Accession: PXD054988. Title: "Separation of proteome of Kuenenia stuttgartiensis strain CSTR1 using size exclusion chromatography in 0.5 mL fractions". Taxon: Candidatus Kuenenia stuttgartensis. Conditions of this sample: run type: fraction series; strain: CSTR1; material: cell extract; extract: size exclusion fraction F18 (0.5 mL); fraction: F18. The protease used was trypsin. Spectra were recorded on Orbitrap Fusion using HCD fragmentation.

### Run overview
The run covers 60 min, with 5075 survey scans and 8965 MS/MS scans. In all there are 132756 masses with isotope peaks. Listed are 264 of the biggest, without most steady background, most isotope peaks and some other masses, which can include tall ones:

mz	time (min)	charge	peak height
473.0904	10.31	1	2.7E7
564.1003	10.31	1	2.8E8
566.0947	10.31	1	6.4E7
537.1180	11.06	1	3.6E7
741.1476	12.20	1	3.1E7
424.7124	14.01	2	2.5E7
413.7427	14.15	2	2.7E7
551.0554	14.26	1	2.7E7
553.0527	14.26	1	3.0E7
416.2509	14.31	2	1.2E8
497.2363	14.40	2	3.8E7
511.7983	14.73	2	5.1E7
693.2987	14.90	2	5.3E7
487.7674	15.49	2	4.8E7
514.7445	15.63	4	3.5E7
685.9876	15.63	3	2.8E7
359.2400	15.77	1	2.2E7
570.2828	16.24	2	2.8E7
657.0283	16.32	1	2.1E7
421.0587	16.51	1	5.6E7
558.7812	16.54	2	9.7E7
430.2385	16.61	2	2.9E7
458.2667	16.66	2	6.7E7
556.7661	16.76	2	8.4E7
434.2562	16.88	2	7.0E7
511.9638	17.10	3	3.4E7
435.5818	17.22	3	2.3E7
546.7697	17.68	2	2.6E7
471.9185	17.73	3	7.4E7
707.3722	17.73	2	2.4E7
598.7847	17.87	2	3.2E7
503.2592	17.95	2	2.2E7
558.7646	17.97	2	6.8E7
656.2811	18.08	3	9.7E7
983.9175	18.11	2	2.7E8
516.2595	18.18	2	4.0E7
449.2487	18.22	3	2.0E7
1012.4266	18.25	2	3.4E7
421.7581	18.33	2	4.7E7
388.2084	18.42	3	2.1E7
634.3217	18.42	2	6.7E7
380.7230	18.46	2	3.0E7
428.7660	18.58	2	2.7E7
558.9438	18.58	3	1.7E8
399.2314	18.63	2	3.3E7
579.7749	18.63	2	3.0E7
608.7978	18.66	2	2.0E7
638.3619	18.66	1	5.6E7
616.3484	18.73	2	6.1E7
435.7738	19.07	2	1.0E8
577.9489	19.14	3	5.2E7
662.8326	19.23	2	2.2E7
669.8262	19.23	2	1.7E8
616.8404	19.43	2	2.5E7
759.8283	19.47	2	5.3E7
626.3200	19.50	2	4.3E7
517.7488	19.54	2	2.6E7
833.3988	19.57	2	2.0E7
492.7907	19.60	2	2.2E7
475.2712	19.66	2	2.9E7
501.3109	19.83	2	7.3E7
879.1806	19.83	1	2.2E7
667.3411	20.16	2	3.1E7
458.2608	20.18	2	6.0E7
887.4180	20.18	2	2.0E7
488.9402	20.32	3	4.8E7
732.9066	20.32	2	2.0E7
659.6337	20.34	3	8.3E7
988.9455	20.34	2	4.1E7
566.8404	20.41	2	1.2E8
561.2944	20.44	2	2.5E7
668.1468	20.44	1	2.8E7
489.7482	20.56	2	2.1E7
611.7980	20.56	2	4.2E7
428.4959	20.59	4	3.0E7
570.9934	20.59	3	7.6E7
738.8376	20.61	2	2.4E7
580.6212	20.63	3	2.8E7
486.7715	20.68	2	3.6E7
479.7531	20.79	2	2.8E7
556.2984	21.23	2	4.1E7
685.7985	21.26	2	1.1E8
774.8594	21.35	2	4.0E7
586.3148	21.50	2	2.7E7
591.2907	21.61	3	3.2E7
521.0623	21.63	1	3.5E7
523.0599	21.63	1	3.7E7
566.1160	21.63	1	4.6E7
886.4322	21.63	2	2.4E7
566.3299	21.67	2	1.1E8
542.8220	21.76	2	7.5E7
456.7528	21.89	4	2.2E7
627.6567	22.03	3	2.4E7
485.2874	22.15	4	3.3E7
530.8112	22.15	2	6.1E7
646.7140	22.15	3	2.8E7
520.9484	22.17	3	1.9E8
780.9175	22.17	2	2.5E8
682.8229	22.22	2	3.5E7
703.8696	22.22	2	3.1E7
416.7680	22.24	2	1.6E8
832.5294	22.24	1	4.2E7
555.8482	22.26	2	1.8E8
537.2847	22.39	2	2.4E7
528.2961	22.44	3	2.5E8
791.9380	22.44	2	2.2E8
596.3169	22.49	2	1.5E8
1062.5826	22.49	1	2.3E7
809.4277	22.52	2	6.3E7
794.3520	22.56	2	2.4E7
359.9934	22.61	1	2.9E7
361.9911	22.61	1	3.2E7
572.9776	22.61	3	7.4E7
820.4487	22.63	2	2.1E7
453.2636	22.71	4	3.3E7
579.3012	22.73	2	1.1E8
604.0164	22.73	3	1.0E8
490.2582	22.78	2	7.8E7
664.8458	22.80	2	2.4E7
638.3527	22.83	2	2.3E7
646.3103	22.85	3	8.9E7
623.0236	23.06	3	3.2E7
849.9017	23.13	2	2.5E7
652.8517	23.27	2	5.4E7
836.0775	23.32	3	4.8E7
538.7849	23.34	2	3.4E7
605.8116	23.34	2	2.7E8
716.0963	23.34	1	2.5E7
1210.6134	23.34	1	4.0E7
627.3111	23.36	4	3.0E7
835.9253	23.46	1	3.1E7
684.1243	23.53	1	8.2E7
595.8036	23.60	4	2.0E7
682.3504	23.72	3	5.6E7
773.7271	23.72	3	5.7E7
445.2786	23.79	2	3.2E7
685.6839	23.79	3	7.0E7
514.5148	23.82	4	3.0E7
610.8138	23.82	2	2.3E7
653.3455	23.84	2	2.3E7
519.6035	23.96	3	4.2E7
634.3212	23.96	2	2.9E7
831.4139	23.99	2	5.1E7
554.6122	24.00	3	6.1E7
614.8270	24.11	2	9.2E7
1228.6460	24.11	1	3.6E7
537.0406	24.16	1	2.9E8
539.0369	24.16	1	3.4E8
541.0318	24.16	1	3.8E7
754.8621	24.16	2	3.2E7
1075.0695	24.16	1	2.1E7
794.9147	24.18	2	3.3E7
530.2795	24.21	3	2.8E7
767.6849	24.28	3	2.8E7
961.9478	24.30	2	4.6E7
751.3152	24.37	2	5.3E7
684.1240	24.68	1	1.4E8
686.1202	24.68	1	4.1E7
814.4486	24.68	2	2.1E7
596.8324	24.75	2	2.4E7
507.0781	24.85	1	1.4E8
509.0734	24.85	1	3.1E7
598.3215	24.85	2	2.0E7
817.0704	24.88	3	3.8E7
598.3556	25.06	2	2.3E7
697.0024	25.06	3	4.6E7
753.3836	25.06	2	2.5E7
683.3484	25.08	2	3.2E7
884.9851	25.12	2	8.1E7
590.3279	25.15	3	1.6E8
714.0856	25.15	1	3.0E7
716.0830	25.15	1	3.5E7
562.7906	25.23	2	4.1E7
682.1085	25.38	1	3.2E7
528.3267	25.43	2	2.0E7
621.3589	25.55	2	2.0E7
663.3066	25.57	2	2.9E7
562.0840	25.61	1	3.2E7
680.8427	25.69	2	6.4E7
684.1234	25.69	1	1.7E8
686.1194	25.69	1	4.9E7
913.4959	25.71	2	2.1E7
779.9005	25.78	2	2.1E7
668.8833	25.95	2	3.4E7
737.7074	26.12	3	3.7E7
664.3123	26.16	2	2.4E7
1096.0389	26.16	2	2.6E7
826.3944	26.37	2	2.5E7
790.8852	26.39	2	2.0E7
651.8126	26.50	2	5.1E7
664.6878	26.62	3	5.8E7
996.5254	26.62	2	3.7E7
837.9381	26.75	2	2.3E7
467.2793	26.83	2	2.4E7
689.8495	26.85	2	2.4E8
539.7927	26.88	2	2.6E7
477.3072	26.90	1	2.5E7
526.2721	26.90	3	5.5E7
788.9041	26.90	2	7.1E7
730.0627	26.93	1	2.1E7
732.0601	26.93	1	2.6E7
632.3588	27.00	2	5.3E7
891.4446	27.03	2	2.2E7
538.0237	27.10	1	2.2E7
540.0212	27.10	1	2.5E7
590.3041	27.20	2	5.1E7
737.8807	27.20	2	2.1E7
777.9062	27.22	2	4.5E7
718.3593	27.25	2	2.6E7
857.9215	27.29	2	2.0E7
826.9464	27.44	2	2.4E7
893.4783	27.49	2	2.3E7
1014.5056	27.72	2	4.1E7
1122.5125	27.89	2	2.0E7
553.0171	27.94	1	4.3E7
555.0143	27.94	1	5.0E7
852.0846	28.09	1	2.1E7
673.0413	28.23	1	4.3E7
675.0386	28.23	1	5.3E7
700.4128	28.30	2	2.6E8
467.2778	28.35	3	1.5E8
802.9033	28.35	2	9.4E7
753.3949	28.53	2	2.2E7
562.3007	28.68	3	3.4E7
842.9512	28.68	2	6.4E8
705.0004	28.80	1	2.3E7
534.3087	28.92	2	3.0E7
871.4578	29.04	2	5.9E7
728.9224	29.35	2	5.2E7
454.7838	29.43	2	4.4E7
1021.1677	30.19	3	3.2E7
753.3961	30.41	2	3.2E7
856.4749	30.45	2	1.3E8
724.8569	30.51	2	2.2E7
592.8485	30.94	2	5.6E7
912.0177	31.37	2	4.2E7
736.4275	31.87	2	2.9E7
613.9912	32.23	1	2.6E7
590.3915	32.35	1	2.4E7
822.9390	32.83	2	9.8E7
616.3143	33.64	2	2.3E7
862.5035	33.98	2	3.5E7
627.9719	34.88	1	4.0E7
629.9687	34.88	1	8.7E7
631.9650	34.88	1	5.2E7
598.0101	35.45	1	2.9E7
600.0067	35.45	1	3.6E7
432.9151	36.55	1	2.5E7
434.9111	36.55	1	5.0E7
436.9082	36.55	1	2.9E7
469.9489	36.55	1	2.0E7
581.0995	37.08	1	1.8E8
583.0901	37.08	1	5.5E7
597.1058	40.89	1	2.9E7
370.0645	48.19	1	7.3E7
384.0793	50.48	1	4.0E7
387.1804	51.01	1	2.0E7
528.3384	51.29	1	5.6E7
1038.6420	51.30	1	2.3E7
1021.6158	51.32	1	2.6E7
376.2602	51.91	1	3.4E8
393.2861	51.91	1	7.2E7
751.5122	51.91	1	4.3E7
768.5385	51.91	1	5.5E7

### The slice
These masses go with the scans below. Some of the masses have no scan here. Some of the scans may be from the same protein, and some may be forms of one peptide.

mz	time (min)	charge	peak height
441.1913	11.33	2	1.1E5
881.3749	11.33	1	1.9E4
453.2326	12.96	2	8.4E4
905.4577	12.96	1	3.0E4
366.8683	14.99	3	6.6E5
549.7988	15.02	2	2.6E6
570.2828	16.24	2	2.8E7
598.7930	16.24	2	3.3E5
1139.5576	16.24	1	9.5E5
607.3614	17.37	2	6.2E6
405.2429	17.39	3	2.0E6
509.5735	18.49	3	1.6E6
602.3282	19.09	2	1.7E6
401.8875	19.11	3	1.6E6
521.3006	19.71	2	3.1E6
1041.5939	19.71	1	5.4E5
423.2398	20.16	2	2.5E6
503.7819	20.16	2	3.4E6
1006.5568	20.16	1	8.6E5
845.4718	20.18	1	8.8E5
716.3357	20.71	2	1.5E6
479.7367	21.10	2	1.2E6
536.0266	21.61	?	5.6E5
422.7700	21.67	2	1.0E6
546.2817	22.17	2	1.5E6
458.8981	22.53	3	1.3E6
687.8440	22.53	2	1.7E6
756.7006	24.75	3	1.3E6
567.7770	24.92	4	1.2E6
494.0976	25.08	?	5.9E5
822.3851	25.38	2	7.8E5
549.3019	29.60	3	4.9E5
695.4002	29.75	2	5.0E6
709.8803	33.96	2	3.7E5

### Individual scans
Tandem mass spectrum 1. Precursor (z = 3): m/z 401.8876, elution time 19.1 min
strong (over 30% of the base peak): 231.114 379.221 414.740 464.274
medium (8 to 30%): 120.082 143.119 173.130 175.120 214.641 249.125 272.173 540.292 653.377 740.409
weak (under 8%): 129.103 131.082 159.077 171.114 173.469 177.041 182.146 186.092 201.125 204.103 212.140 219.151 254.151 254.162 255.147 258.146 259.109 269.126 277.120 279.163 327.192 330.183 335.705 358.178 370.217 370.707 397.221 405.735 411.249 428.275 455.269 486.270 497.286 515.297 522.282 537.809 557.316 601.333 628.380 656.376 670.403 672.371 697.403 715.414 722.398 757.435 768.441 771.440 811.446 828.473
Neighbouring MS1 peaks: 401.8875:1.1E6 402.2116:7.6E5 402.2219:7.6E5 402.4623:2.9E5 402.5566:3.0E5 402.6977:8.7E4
Peak annotations:
* 414.740 = y7²⁺
* 464.274 = y8²⁺
* 379.221 = y6²⁺
* 120.082 = imm(F)
* 540.292 = y4-NH3
* 249.125 = a2
* 740.409 = y6-NH3
* 272.173 = y2
* 173.130 = SL-CO internal
* 143.119 = VA-CO internal
* 214.641 = y3²⁺
* 653.377 = y5-NH3
* 175.120 = y1
* 405.735 = y7-H2O²⁺
* 811.446 = y7-NH3
* 335.705 = y5²⁺
* 757.435 = y6
* 171.114 = VA internal
* 411.249 = y3-NH3
* 828.473 = y7
* 259.109 = b2-H2O
* 159.077 = AS internal
* 428.275 = y3
* 255.147 = y2-NH3
* 201.125 = SL internal
* 327.192 = y5-NH3²⁺
* 557.316 = y4
* 670.403 = y5
* 131.082 = AS-CO internal
* 537.809 = y9²⁺
* 358.178 = b3-H2O
* 258.146 = VAS internal
* 455.269 = y8-H2O²⁺
* 254.162 = y2-H2O
* 277.120 = b2
* 279.163 = y4²⁺
* 370.217 = y6-H2O²⁺
* 370.707 = y6-NH3²⁺
* 486.270 = SLER internal
ID: EFVASLERPR
Reliability: very high, 99%
Other candidates: none close

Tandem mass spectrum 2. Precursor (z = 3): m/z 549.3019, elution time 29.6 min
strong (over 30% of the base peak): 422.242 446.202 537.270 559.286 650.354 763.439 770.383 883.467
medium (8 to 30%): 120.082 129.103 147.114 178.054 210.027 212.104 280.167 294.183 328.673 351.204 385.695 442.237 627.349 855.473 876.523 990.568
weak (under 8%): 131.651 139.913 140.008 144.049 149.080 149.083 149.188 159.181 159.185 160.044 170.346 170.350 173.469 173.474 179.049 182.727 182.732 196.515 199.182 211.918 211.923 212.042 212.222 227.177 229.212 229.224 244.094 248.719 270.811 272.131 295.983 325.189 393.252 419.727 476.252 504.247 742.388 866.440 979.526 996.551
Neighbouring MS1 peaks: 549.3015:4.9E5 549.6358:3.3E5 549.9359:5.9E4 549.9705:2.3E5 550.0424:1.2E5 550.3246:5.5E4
Peak annotations:
* 770.383 = b7
* 650.354 = y6
* 559.286 = b5
* 763.439 = y7
* 446.202 = b4
* 422.242 = y4
* 883.467 = b8
* 537.270 = y5
* 855.473 = a8
* 212.104 = PN internal
* 120.082 = imm(F)
* 351.204 = y3
* 876.523 = y8
* 442.237 = b8²⁺
* 328.673 = b6²⁺
* 385.695 = b7²⁺
* 294.183 = y2
* 990.568 = y9
* 147.114 = y1
* 129.103 = y1-H2O
* 199.182 = LL-CO internal
* 866.440 = b8-NH3
* 742.388 = a7
* 325.189 = LPN internal
* 996.551 = b9
* 244.094 = DAG internal
* 979.526 = b9-NH3
* 227.177 = LL internal
ID: SRSDLPNLLLDAGFK
Reliability: very high, 99%
Other candidates: none close

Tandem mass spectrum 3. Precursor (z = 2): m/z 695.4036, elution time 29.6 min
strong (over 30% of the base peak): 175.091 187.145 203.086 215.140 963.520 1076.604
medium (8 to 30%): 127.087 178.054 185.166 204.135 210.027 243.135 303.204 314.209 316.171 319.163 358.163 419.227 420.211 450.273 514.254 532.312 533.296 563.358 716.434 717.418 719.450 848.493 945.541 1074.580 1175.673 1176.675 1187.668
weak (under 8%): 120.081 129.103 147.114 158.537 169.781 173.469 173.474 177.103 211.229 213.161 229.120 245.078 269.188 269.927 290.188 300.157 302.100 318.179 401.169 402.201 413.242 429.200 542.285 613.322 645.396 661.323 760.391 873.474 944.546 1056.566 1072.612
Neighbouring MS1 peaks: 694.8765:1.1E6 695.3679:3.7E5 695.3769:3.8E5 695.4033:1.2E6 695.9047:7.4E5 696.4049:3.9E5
Peak annotations:
* 215.140 = b2
* 187.145 = a2
* 963.520 = y9
* 1076.604 = y10
* 204.135 = y2
* 314.209 = b3
* 450.273 = y4
* 1176.675 = y11 13C
* 358.163 = IDE internal
* 1175.673 = y11
* 185.166 = LV-CO internal
* 719.450 = y7
* 563.358 = y5
* 848.493 = y8
* 303.204 = y3
* 213.161 = LV internal
* 401.169 = DEGV internal
* 129.103 = y1-H2O
* 645.396 = y6-NH3
* 120.081 = imm(F)
* 147.114 = y1
* 229.120 = ID internal
* 302.100 = DEG internal
* 245.078 = DE internal
ID: TLVIDEGVIFVGK
Reliability: very high, 99%
Other candidates: none close
Probably co-isolated: AMLEDIAILTNGK, 2+, precursor 694.88. Ions: b2 203.086, b3 316.171, y3 318.179, y4 419.227, y5 532.312, y7 716.434, y9 944.546

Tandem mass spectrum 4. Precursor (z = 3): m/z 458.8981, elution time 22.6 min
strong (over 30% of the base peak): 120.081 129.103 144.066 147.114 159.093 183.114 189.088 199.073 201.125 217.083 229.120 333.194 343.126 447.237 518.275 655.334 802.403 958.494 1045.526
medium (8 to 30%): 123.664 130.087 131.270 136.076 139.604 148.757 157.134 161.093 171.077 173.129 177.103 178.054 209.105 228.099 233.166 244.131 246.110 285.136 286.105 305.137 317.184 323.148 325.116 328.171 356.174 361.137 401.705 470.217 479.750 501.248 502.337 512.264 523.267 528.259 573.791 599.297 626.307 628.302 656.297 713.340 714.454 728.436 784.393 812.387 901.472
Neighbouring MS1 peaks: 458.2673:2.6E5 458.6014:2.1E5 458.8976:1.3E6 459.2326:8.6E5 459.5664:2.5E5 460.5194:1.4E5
Peak annotations:
* 802.403 = y6
* 518.275 = y4
* 201.125 = a2
* 189.088 = TS internal
* 655.334 = y5
* 129.103 = y1-H2O
* 120.081 = imm(F)
* 159.093 = imm(W)
* 229.120 = b2
* 958.494 = y8
* 147.114 = y1
* 447.237 = y3
* 1045.526 = y9
* 333.194 = y2
* 199.073 = DT-H2O internal
* 217.083 = DT internal
* 285.136 = FH internal
* 523.267 = y9²⁺
* 401.705 = y6²⁺
* 228.099 = TSG-H2O internal
* 130.087 = y1-NH3
* 328.171 = y5²⁺
* 161.093 = TS-CO internal
* 479.750 = y8²⁺
* 470.217 = FHAN internal
* 171.077 = TS-H2O internal
* 244.131 = SGV internal
* 323.148 = HAN internal
* 356.174 = FHA internal
* 246.110 = TSG internal
* 361.137 = DTSG internal
* 901.472 = y7
* 573.791 = y10²⁺
* 209.105 = HA internal
* 501.248 = y4-NH3
ID: IDTSGVFHANWK
Reliability: very high, 99%
Other candidates: none close

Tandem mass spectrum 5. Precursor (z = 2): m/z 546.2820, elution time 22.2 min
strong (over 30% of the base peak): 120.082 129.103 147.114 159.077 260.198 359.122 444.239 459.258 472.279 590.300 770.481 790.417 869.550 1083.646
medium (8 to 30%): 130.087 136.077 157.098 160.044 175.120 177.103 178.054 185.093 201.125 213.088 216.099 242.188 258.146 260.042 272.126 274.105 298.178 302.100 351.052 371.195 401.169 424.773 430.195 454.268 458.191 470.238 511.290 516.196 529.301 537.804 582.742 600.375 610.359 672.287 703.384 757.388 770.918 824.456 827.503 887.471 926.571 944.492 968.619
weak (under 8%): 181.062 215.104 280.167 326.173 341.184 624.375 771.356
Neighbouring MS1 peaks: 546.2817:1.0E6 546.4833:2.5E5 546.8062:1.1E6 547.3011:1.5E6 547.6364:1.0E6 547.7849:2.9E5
Peak annotations:
* 459.258 = y5
* 120.082 = imm(F)
* 129.103 = y1-H2O
* 790.417 = y8
* 444.239 = y9²⁺
* 590.300 = y6
* 147.114 = y1
* 703.384 = y7
* 130.087 = y1-NH3
* 944.492 = y10
* 298.178 = PSL internal
* 887.471 = y9
* 216.099 = GGT internal
* 177.103 = a2
* 280.167 = PSL-H2O internal
ID: FGPSLMPGGTK
Reliability: very high, 99%
Other candidates: none close

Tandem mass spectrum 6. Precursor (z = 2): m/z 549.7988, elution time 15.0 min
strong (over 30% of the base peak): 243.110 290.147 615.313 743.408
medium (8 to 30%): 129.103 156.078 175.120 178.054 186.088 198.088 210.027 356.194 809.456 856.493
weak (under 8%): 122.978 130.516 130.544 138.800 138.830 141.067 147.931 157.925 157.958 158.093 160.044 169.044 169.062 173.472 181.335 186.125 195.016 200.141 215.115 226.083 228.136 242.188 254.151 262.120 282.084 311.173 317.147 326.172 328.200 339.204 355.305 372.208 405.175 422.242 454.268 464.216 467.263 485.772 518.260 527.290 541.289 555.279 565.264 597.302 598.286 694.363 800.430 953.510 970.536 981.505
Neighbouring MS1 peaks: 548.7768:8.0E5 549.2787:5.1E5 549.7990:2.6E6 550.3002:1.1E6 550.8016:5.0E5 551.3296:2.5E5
Peak annotations:
* 615.313 = y5
* 243.110 = b2
* 290.147 = y2
* 743.408 = y6
* 856.493 = y7
* 175.120 = y1
* 356.194 = b3
* 809.456 = b7
* 485.772 = y8²⁺
* 970.536 = y8
* 328.200 = a3
* 242.188 = IK internal
* 200.141 = NI-CO internal
* 372.208 = y6²⁺
* 467.263 = b4-NH3
* 454.268 = KPLD internal
* 953.510 = y8-NH3
* 598.286 = y5-NH3
* 518.260 = y4
* 215.115 = a2
* 339.204 = b6-NH3²⁺
* 228.136 = NI internal
* 226.083 = b2-NH3
* 405.175 = y3
* 541.289 = parent-NH3²⁺
* 597.302 = y5-H2O
* 326.172 = PLD internal
* 158.093 = y1-NH3
ID: (cam)-ANIKPLDDR
Reliability: high, 85%
Other candidates: none close

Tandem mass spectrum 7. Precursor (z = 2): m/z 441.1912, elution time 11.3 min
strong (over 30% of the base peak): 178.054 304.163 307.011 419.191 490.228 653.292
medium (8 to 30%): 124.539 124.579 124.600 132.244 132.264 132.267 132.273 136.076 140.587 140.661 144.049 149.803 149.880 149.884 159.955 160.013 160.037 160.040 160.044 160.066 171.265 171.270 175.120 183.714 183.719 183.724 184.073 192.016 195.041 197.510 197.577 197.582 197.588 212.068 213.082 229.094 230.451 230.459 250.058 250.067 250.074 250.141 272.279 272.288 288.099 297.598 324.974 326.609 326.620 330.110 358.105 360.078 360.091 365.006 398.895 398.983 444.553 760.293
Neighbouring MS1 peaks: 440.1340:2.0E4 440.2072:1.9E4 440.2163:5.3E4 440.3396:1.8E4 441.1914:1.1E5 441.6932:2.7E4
Peak annotations:
* 304.163 = y2
* 490.228 = y4
* 653.292 = y5
* 419.191 = y3
* 175.120 = y1
* 212.068 = b2-NH3
* 229.094 = b2
* 136.076 = imm(Y)
ID: NNYADER
Reliability: very high, 99%
Other candidates: none close

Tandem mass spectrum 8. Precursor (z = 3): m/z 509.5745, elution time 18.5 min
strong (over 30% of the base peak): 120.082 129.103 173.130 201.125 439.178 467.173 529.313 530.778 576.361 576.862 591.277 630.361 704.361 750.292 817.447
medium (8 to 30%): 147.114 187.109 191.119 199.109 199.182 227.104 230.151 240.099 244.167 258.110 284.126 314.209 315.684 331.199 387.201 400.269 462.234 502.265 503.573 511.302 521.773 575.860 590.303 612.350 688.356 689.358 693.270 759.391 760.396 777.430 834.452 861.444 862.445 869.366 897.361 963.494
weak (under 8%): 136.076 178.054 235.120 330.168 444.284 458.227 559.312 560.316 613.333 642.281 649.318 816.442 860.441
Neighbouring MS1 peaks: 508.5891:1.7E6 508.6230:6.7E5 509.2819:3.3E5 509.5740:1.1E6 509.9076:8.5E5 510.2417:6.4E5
Peak annotations:
* 630.361 = y5
* 120.082 = imm(F)
* 750.292 = b7
* 467.173 = b4
* 529.313 = y4
* 439.178 = a4
* 530.778 = y9²⁺
* 129.103 = y1-H2O
* 834.452 = y7
* 897.361 = b8
* 315.684 = y5²⁺
* 693.270 = b6
* 400.269 = y3
* 503.573 = parent-H2O³⁺
* 869.366 = a8
* 387.201 = TER internal
* 760.396 = y6-NH3
* 199.109 = PE-CO internal
* 227.104 = PE internal
* 521.773 = y9-H2O²⁺
* 963.494 = y8
* 612.350 = y5-H2O
* 187.109 = SV internal
* 284.126 = PEG internal
* 147.114 = y1
* 244.167 = y2
* 511.302 = y4-H2O
* 777.430 = y6
* 590.303 = y10-H2O²⁺
* 235.120 = HP internal
* 642.281 = b11²⁺
* 816.442 = y7-H2O
* 613.333 = y5-NH3
ID: C(pyrocam)SVHPEGFTERPK
Reliability: moderate, 70%
Other candidates: none close

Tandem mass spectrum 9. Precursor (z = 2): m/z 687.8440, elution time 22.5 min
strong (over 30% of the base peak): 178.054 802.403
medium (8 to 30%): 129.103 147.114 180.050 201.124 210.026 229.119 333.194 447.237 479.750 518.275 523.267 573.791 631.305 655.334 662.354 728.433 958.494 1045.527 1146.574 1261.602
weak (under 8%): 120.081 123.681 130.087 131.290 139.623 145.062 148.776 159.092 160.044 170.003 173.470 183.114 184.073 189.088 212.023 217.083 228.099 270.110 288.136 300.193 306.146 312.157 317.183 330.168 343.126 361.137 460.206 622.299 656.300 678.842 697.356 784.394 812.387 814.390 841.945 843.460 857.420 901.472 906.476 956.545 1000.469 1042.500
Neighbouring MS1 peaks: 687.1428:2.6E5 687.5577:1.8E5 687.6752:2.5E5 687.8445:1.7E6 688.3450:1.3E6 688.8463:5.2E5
Same neutral mass as scan 4, at another charge and at about the same time. The peaks in common include that scan's y5, y6, y7, y8, y8²⁺, y9, y9²⁺ and y10²⁺.
Peak annotations:
* 802.403 = y6
* 229.119 = b2
* 958.494 = y8
* 573.791 = y10²⁺
* 1045.527 = y9
* 655.334 = y5
* 1146.574 = y10
* 201.124 = a2
* 631.305 = y11²⁺
* 518.275 = y4
* 1261.602 = y11
* 147.114 = y1
* 523.267 = y9²⁺
* 129.103 = y1-H2O
* 447.237 = y3
* 479.750 = y8²⁺
* 333.194 = y2
* 901.472 = y7
* 120.081 = imm(F)
* 130.087 = y1-NH3
* 622.299 = y11-H2O²⁺
* 159.092 = imm(W)
* 330.168 = b3
* 678.842 = parent-H2O²⁺
* 1042.500 = b10
* 189.088 = TS internal
* 217.083 = DT internal
* 312.157 = b3-H2O
* 361.137 = DTSG internal
* 145.062 = SG internal
* 857.420 = b8
ID: IDTSGVFHANWK
Reliability: very high, 99%
Other candidates: none close

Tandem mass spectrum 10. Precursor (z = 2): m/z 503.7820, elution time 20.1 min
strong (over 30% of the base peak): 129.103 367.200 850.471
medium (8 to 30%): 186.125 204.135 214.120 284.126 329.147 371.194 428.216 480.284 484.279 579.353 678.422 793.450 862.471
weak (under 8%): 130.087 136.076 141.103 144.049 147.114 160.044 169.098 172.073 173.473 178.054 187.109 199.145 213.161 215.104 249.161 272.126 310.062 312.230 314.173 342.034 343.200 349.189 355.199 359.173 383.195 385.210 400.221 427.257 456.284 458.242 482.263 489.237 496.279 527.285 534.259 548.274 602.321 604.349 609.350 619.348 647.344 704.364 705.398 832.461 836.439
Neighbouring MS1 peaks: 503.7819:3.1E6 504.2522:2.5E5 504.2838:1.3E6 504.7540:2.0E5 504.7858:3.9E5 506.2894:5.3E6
Peak annotations:
* 129.103 = a1
* 850.471 = y8
* 367.200 = y3
* 480.284 = y4
* 579.353 = y5
* 793.450 = y7
* 204.135 = y2
* 329.147 = b3
* 678.422 = y6
* 371.194 = GDVV internal
* 186.125 = a2
* 428.216 = b4
* 214.120 = b2
* 272.126 = GDV internal
* 314.173 = DVV internal
* 527.285 = b5
* 427.257 = DVVL internal
* 147.114 = y1
* 400.221 = a4
* 136.076 = imm(Y)
* 215.104 = DV internal
* 130.087 = y1-NH3
* 187.109 = y2-NH3
* 213.161 = VL internal
* 312.230 = VVL internal
* 199.145 = VV internal
* 349.189 = y3-H2O
* 832.461 = y8-H2O
ID: (cam)-VGDVVLYGK
Reliability: high, 85%
Other candidates: none close

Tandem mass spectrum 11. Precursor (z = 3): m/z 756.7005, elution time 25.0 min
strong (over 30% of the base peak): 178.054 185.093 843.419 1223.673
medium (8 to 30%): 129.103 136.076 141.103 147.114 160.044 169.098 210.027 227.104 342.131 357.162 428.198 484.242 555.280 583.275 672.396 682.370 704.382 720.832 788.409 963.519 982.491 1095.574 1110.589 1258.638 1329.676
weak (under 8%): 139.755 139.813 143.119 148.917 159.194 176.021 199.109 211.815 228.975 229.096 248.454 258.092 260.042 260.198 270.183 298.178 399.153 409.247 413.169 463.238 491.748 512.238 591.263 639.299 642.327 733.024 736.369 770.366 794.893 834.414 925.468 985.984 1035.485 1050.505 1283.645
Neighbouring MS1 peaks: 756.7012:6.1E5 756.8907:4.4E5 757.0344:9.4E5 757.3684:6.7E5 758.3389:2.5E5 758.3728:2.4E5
Peak annotations:
* 843.419 = y16²⁺
* 982.491 = y10
* 555.280 = a6
* 788.409 = y8
* 1095.574 = y11
* 141.103 = a2
* 342.131 = PED internal
* 1329.676 = y13
* 136.076 = imm(Y)
* 1258.638 = y12
* 583.275 = b6
* 357.162 = PC(cam)V internal
* 428.198 = GLPC(cam) internal
* 147.114 = y1
* 169.098 = b2
* 129.103 = y1-H2O
* 399.153 = PEDG internal
* 985.984 = y19²⁺
* 733.024 = y21³⁺
* 512.238 = PEDGL internal
* 925.468 = y9
* 413.169 = b4
* 1050.505 = y20²⁺
* 591.263 = PC(cam)VAY internal
* 794.893 = y15²⁺
* 409.247 = y3
* 491.748 = y10²⁺
* 463.238 = y9²⁺
ID: APEDGLPC(cam)VAYIGHGGAGHYVK
Reliability: very high, 99%
Other candidates: none close

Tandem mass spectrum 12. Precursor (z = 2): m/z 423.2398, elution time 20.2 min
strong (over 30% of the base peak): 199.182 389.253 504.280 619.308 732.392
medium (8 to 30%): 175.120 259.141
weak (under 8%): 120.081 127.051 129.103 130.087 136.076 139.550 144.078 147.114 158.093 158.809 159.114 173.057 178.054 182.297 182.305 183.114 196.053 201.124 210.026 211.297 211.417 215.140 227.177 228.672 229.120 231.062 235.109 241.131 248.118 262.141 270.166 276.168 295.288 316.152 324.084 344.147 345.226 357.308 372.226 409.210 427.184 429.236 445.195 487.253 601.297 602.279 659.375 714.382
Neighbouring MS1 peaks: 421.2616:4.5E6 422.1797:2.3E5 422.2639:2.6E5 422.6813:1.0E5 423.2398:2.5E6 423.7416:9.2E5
Peak annotations:
* 619.308 = y5
* 199.182 = a2
* 732.392 = y6
* 389.253 = y3
* 504.280 = y4
* 175.120 = y1
* 259.141 = y2-NH3
* 344.147 = LDD internal
* 227.177 = b2
* 276.168 = y2
* 602.279 = y5-NH3
* 201.124 = LD-CO internal
* 158.093 = y1-NH3
* 601.297 = y5-H2O
* 445.195 = DDIT internal
* 372.226 = y3-NH3
* 229.120 = LD internal
* 231.062 = DD internal
* 215.140 = IT internal
* 487.253 = y4-NH3
* 714.382 = y6-H2O
ID: LLDDITR
Reliability: very high, 98%
Other candidates: none close

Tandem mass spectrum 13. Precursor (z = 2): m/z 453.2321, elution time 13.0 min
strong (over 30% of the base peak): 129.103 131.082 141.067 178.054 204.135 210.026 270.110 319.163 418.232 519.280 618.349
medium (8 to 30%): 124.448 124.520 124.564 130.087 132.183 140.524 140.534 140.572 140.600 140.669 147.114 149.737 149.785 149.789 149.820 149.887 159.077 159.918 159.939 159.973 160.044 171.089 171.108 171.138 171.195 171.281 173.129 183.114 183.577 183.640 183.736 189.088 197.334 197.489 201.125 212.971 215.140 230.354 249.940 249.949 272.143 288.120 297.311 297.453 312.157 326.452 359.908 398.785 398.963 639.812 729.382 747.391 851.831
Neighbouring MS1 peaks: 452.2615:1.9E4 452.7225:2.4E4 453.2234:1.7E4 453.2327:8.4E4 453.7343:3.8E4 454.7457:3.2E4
Peak annotations:
* 519.280 = y5
* 319.163 = y3
* 204.135 = y2
* 129.103 = y1-H2O
* 618.349 = y6
* 270.110 = b3-H2O
* 141.067 = b2-H2O
* 131.082 = a2
* 418.232 = y4
* 159.077 = b2
* 747.391 = y7
* 147.114 = y1
* 729.382 = y7-H2O
* 288.120 = b3
* 130.087 = y1-NH3
ID: GTEVTVDGK
Reliability: very high, 99%
Other candidates: none close

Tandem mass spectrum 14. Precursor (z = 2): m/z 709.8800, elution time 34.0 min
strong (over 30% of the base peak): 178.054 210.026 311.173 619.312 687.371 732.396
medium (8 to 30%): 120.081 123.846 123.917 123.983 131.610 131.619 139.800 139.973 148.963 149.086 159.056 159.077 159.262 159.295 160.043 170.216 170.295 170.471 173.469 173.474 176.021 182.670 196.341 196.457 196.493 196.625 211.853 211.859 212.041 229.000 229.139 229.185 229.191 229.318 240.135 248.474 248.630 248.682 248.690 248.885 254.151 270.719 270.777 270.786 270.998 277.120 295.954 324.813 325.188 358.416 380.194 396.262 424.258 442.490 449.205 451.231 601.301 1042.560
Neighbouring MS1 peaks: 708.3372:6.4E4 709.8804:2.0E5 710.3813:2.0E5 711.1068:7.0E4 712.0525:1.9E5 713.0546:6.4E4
Peak annotations:
* 732.396 = b7
* 687.371 = y8
* 619.312 = b6
* 601.301 = b6-H2O
* 120.081 = imm(F)
* 449.205 = b4
* 1042.560 = b11
* 159.077 = y2-H2O
ID: TAFELGIPAAALSAS
Reliability: moderate, 75%
Other candidates: none close

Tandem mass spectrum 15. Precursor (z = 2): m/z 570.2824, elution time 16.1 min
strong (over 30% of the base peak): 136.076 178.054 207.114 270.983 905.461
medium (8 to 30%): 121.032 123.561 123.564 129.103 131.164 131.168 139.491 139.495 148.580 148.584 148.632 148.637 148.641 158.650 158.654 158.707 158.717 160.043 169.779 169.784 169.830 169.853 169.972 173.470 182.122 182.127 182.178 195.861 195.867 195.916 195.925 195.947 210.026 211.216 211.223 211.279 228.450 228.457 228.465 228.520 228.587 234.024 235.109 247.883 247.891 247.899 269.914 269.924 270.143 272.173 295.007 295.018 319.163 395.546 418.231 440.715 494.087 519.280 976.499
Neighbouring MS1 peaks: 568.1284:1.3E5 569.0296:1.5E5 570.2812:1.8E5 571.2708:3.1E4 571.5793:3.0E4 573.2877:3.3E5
Relative to scan 13, the neutral mass is about 234.10 Da heavier. Shared peaks include scan 13's y3, y4 and y5.
Peak annotations:
* 136.076 = imm(Y)
* 207.114 = a2
* 905.461 = y9
* 319.163 = y3
* 129.103 = y1-H2O
* 235.109 = b2
* 519.280 = y5
* 976.499 = y10
* 418.231 = y4
ID: YAGTEVTVDGK
Reliability: very high, 99%
Other candidates: none close

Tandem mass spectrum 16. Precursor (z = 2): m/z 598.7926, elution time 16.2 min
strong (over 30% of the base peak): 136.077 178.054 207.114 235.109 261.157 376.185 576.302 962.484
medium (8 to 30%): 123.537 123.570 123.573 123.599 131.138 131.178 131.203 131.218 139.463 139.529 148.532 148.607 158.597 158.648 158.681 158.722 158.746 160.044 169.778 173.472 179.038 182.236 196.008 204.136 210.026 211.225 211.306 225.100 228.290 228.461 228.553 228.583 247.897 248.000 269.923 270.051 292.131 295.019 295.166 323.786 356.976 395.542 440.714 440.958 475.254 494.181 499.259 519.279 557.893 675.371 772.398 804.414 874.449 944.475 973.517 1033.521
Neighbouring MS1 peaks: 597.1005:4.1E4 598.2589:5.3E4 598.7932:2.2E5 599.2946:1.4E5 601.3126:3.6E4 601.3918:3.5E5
Relative to scan 15, this peptide measures about 57.02 Da heavier. The peaks in common include that scan's b2. Shifted by that mass: scan 15's y3 to 376.185, y4 to 475.254, y5 to 576.302, y9 to 962.484, y10 to 1033.521.
Peak annotations:
* 136.077 = imm(Y)
* 207.114 = a2
* 962.484 = y9
* 576.302 = y5
* 235.109 = b2
* 261.157 = y2
* 376.185 = y3
* 675.371 = y6
* 804.414 = y7
* 1033.521 = y10
* 475.254 = y4
* 292.131 = b3
* 204.136 = y1
* 944.475 = y9-H2O
ID: YAGTEVTVDGK(cam)
Reliability: moderate, 65%
Other candidates: YAGTEVTVD(cam)GK, very low, 5%

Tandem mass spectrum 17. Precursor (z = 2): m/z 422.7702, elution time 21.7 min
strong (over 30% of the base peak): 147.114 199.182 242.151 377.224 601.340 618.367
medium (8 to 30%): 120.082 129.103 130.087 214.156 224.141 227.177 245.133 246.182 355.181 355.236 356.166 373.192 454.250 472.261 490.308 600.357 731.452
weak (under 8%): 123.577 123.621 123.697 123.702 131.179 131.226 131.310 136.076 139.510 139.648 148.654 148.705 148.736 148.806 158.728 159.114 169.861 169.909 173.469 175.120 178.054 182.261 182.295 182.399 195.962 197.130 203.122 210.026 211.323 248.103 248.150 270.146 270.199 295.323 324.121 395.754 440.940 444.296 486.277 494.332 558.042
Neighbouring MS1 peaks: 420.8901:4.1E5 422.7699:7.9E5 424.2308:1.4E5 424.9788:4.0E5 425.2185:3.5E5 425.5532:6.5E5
Peak annotations:
* 199.182 = a2
* 242.151 = IQ internal
* 618.367 = y5
* 377.224 = y3
* 147.114 = y1
* 601.340 = y5-NH3
* 731.452 = y6
* 129.103 = y1-H2O
* 355.236 = b3
* 246.182 = y2
* 373.192 = QIM internal
* 490.308 = y4
* 214.156 = IQ-CO internal
* 130.087 = y1-NH3
* 227.177 = b2
* 245.133 = IM internal
* 472.261 = QIMV internal
* 486.277 = IQIM internal
ID: IIQIMVK
Reliability: very high, 99%
Other candidates: none close

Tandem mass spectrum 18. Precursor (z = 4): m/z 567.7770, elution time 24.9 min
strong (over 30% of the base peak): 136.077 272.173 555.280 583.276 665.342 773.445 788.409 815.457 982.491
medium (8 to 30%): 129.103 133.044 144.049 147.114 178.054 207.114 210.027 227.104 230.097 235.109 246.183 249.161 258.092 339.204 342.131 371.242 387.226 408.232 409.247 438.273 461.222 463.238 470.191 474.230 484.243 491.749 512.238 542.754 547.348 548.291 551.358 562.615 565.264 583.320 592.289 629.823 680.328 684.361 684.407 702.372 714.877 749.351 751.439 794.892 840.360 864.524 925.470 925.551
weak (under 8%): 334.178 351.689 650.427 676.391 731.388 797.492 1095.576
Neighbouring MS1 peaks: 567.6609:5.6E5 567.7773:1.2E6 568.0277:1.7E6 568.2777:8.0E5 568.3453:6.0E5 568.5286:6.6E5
The same neutral mass as scan 11, in a different charge state and at about the same time. Shared peaks include that scan's y3, y8, y9, y9²⁺, y10, y10²⁺, y11 and y15²⁺.
Peak annotations:
* 583.276 = b6
* 665.342 = y13²⁺
* 788.409 = y8
* 555.280 = a6
* 136.077 = imm(Y)
* 982.491 = y10
* 629.823 = y12²⁺
* 491.749 = y10²⁺
* 548.291 = y11²⁺
* 840.360 = b8
* 714.877 = y14²⁺
* 342.131 = PED internal
* 463.238 = y9²⁺
* 227.104 = PE internal
* 258.092 = PC(cam) internal
* 230.097 = PC(cam)-CO internal
* 562.615 = y16³⁺
* 512.238 = PEDGL internal
* 246.183 = y2
* 133.044 = imm(C(cam))
* 147.114 = y1
* 470.191 = b5
* 129.103 = y1-H2O
* 565.264 = b6-H2O
* 207.114 = AY-CO internal
* 925.470 = y9
* 235.109 = AY internal
* 794.892 = y15²⁺
* 409.247 = y3
* 680.328 = b7
* 731.388 = y7
* 1095.576 = y11
* 334.178 = VAY internal
ID: APEDGLPC(cam)VAYIGHGGAGHYVK
Reliability: very high, 99%
Other candidates: none close
Probably co-isolated: LPGALVVVDPR, 2+, precursor 568.35. Ions: y2 272.173, b4 339.204, b6 551.358, b7 650.427, y6 684.407, y7 797.492, b9 864.524, y9 925.551

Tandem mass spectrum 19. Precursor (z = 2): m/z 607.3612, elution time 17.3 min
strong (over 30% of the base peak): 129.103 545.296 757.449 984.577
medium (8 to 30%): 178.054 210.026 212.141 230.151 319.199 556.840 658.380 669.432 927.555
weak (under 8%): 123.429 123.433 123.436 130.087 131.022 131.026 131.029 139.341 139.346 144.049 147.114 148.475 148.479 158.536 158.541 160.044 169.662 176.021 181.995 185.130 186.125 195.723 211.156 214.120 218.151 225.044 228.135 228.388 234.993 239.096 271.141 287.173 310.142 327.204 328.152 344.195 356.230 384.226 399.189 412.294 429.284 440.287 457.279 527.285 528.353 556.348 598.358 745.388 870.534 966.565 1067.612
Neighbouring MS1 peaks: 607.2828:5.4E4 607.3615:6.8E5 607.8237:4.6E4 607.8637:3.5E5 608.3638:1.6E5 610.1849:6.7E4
Peak annotations:
* 984.577 = y10
* 129.103 = y1-H2O
* 545.296 = y5
* 757.449 = y7
* 230.151 = b2
* 658.380 = y6
* 556.840 = y11²⁺
* 927.555 = y9
* 669.432 = b7
* 212.141 = b2-H2O
* 319.199 = y3
* 457.279 = b5
* 327.204 = GGIV internal
* 556.348 = b6
* 429.284 = a5
* 870.534 = y8
* 527.285 = y5-H2O
* 147.114 = y1
* 218.151 = y2
* 287.173 = b3
* 598.358 = parent-H2O²⁺
* 356.230 = KGGI internal
* 328.152 = PET internal
* 228.135 = GGI internal
* 399.189 = PETA internal
* 130.087 = y1-NH3
* 186.125 = KG internal
* 310.142 = PET-H2O internal
* 966.565 = y10-H2O
* 344.195 = b4
* 1067.612 = b11
* 528.353 = a6
ID: TKGGIVLPETAK
Reliability: very high, 99%
Other candidates: none close

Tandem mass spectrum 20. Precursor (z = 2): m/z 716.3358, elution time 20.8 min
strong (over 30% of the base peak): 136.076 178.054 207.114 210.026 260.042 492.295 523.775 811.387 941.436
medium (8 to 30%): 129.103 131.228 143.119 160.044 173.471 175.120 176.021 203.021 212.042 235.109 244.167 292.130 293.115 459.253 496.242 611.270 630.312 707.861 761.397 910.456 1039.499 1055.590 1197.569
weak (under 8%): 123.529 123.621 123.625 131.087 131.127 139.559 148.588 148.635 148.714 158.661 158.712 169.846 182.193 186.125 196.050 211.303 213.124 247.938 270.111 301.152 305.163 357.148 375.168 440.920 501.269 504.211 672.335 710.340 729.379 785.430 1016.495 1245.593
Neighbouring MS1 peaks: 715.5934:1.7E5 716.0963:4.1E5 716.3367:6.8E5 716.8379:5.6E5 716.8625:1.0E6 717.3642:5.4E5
Against scan 15, this peptide measures about 292.11 Da heavier. Shared peaks include that scan's b2. Moved by the same mass: scan 15's y3 to 611.270 (y5 here), y4 to 710.340 (y6 here), y5 to 811.387 (y7 here), y9 to 1197.569 (y11 here).
Peak annotations:
* 136.076 = imm(Y)
* 207.114 = a2
* 811.387 = y7
* 235.109 = b2
* 611.270 = y5
* 1197.569 = y11
* 910.456 = y8
* 496.242 = y4
* 293.115 = y2-H2O
* 1039.499 = y9
* 292.130 = b3
* 710.340 = y6
* 301.152 = DGK internal
* 504.211 = b5-H2O
* 375.168 = b4-H2O
ID: YAGTEVTVDGKEY
Reliability: very high, 99%
Other candidates: none close

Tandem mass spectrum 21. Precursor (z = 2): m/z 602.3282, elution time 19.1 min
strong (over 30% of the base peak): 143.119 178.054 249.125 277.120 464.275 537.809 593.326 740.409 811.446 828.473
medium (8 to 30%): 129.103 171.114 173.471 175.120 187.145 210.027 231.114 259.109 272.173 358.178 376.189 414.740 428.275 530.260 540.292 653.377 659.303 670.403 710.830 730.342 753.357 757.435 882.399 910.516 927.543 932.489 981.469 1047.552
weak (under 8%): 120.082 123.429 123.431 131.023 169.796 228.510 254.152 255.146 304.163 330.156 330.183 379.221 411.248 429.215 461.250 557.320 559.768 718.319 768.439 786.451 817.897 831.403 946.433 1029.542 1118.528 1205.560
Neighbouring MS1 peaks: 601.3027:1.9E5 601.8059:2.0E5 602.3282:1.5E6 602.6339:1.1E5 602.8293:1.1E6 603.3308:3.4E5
The same neutral mass as scan 1, in a different charge state and at about the same time. Shared peaks include that scan's y4, y5, y6, y6²⁺, y7, y7²⁺, y8²⁺ and y9²⁺.
Peak annotations:
* 593.326 = parent-H2O²⁺
* 277.120 = b2
* 249.125 = a2
* 811.446 = y7-NH3
* 537.809 = y9²⁺
* 828.473 = y7
* 740.409 = y6-NH3
* 143.119 = VA-CO internal
* 464.275 = y8²⁺
* 757.435 = y6
* 272.173 = y2
* 428.275 = y3
* 910.516 = y8-NH3
* 376.189 = b3
* 358.178 = b3-H2O
* 927.543 = y8
* 175.120 = y1
* 540.292 = y4-NH3
* 932.489 = b8
* 414.740 = y7²⁺
* 653.377 = y5-NH3
* 259.109 = b2-H2O
* 171.114 = VA internal
* 670.403 = y5
* 411.248 = y3-NH3
* 379.221 = y6²⁺
* 120.082 = imm(F)
* 1029.542 = b9
* 429.215 = b4-H2O
* 255.146 = y2-NH3
* 557.320 = y4
ID: EFVASLERPR
Reliability: very high, 99%
Other candidates: none close

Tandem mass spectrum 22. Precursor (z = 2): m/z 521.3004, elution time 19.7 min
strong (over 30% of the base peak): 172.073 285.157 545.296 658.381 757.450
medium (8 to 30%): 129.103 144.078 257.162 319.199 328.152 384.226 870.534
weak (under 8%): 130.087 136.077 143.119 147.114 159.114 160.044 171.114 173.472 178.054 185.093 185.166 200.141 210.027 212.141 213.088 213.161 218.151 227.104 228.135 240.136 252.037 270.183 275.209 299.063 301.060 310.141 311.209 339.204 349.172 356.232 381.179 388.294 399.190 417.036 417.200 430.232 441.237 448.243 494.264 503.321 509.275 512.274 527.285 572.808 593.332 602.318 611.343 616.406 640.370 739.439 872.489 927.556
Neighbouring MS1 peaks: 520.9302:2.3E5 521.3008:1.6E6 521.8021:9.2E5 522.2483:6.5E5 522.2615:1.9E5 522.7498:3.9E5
Relative to scan 19, this peptide measures about 172.12 Da lighter. Recurring here: scan 19's y1, y2, y3, y5, y6, y7, y8 and y9. Moved by the same mass: scan 19's b4 to 172.073 (b2 here), b5 to 285.157 (b3 here), b6 to 384.226 (b4 here).
Peak annotations:
* 545.296 = y5
* 172.073 = b2
* 757.450 = y7
* 658.381 = y6
* 285.157 = b3
* 144.078 = a2
* 319.199 = y3
* 870.534 = y8
* 384.226 = b4
* 257.162 = a3
* 129.103 = y1-H2O
* 328.152 = PET internal
* 143.119 = GI-CO internal
* 185.166 = IV-CO internal
* 527.285 = y5-H2O
* 399.190 = PETA internal
* 213.161 = IV internal
* 227.104 = PE internal
* 147.114 = y1
* 640.370 = y6-H2O
* 310.141 = PET-H2O internal
* 218.151 = y2
* 448.243 = y4
* 927.556 = y9
* 171.114 = GI internal
* 270.183 = GIV internal
* 130.087 = y1-NH3
* 441.237 = LPET internal
* 356.232 = a4
* 739.439 = y7-H2O
* 430.232 = y4-H2O
* 200.141 = y2-H2O
ID: (cam)-GGIVLPETAK
Reliability: high, 90%
Other candidates: none close

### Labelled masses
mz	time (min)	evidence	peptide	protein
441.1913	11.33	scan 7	NNYADER	gnd
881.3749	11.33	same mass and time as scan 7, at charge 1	NNYADER	gnd
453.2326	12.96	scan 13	GTEVTVDGK	groES
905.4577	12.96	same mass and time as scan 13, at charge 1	GTEVTVDGK	groES
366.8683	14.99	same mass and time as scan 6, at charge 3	(cam)-ANIKPLDDR	groES
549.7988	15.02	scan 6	(cam)-ANIKPLDDR	groES
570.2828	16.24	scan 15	YAGTEVTVDGK	groES
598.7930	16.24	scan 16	YAGTEVTVDGK(cam) (uncertain)	groES, if the peptide is right
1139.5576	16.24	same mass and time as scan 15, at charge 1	YAGTEVTVDGK	groES
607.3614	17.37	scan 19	TKGGIVLPETAK	groES
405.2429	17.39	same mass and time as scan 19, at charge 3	TKGGIVLPETAK	groES
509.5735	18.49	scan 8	C(pyrocam)SVHPEGFTERPK (uncertain)	Polymer-forming cytoskeletal (A0A6G7GVB6), if the peptide is right
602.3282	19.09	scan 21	EFVASLERPR	gnd
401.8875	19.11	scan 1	EFVASLERPR	gnd
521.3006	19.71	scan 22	(cam)-GGIVLPETAK	groES
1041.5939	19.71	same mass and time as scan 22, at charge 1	(cam)-GGIVLPETAK	groES
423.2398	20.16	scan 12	LLDDITR	gnd
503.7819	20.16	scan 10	(cam)-VGDVVLYGK	groES
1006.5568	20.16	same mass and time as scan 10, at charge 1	(cam)-VGDVVLYGK	groES
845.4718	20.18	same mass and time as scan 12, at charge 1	LLDDITR	gnd
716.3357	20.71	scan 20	YAGTEVTVDGKEY	groES
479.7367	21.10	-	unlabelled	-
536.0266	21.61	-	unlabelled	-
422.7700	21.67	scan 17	IIQIMVK	gnd
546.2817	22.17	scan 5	FGPSLMPGGTK	gnd
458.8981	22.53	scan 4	IDTSGVFHANWK	gnd
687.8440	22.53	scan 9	IDTSGVFHANWK	gnd
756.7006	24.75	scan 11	APEDGLPC(cam)VAYIGHGGAGHYVK	gnd
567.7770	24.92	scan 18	APEDGLPC(cam)VAYIGHGGAGHYVK	gnd
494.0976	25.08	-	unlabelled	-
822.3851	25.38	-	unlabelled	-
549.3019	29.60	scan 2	SRSDLPNLLLDAGFK	gnd
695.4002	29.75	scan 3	TLVIDEGVIFVGK	Polymer-forming cytoskeletal (A0A6G7GVB6)
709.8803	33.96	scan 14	TAFELGIPAAALSAS (uncertain)	gnd, if the peptide is right

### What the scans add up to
- Scans 1, 2, 4, 5, 7, 9, 11, 12, 17, 18 and 21: 8 peptides of 6-phosphogluconate dehydrogenase, decarboxylating (gnd, Q1PUZ1, Kuenenia stuttgartiensis). These scans cover residues 60-76, 137-147, 164-185, 311-317, 373-379, 383-397 and 459-470 of its 472 residues. Scan 14 may belong here too.
- Scans 6, 10, 13, 15, 19, 20 and 22: 7 peptides of Co-chaperonin GroES (groES, Q1PY42, Kuenenia stuttgartiensis). These scans cover residues 2-10, 22-33 and 62-83 of its 96 residues. Scan 16 may belong here too.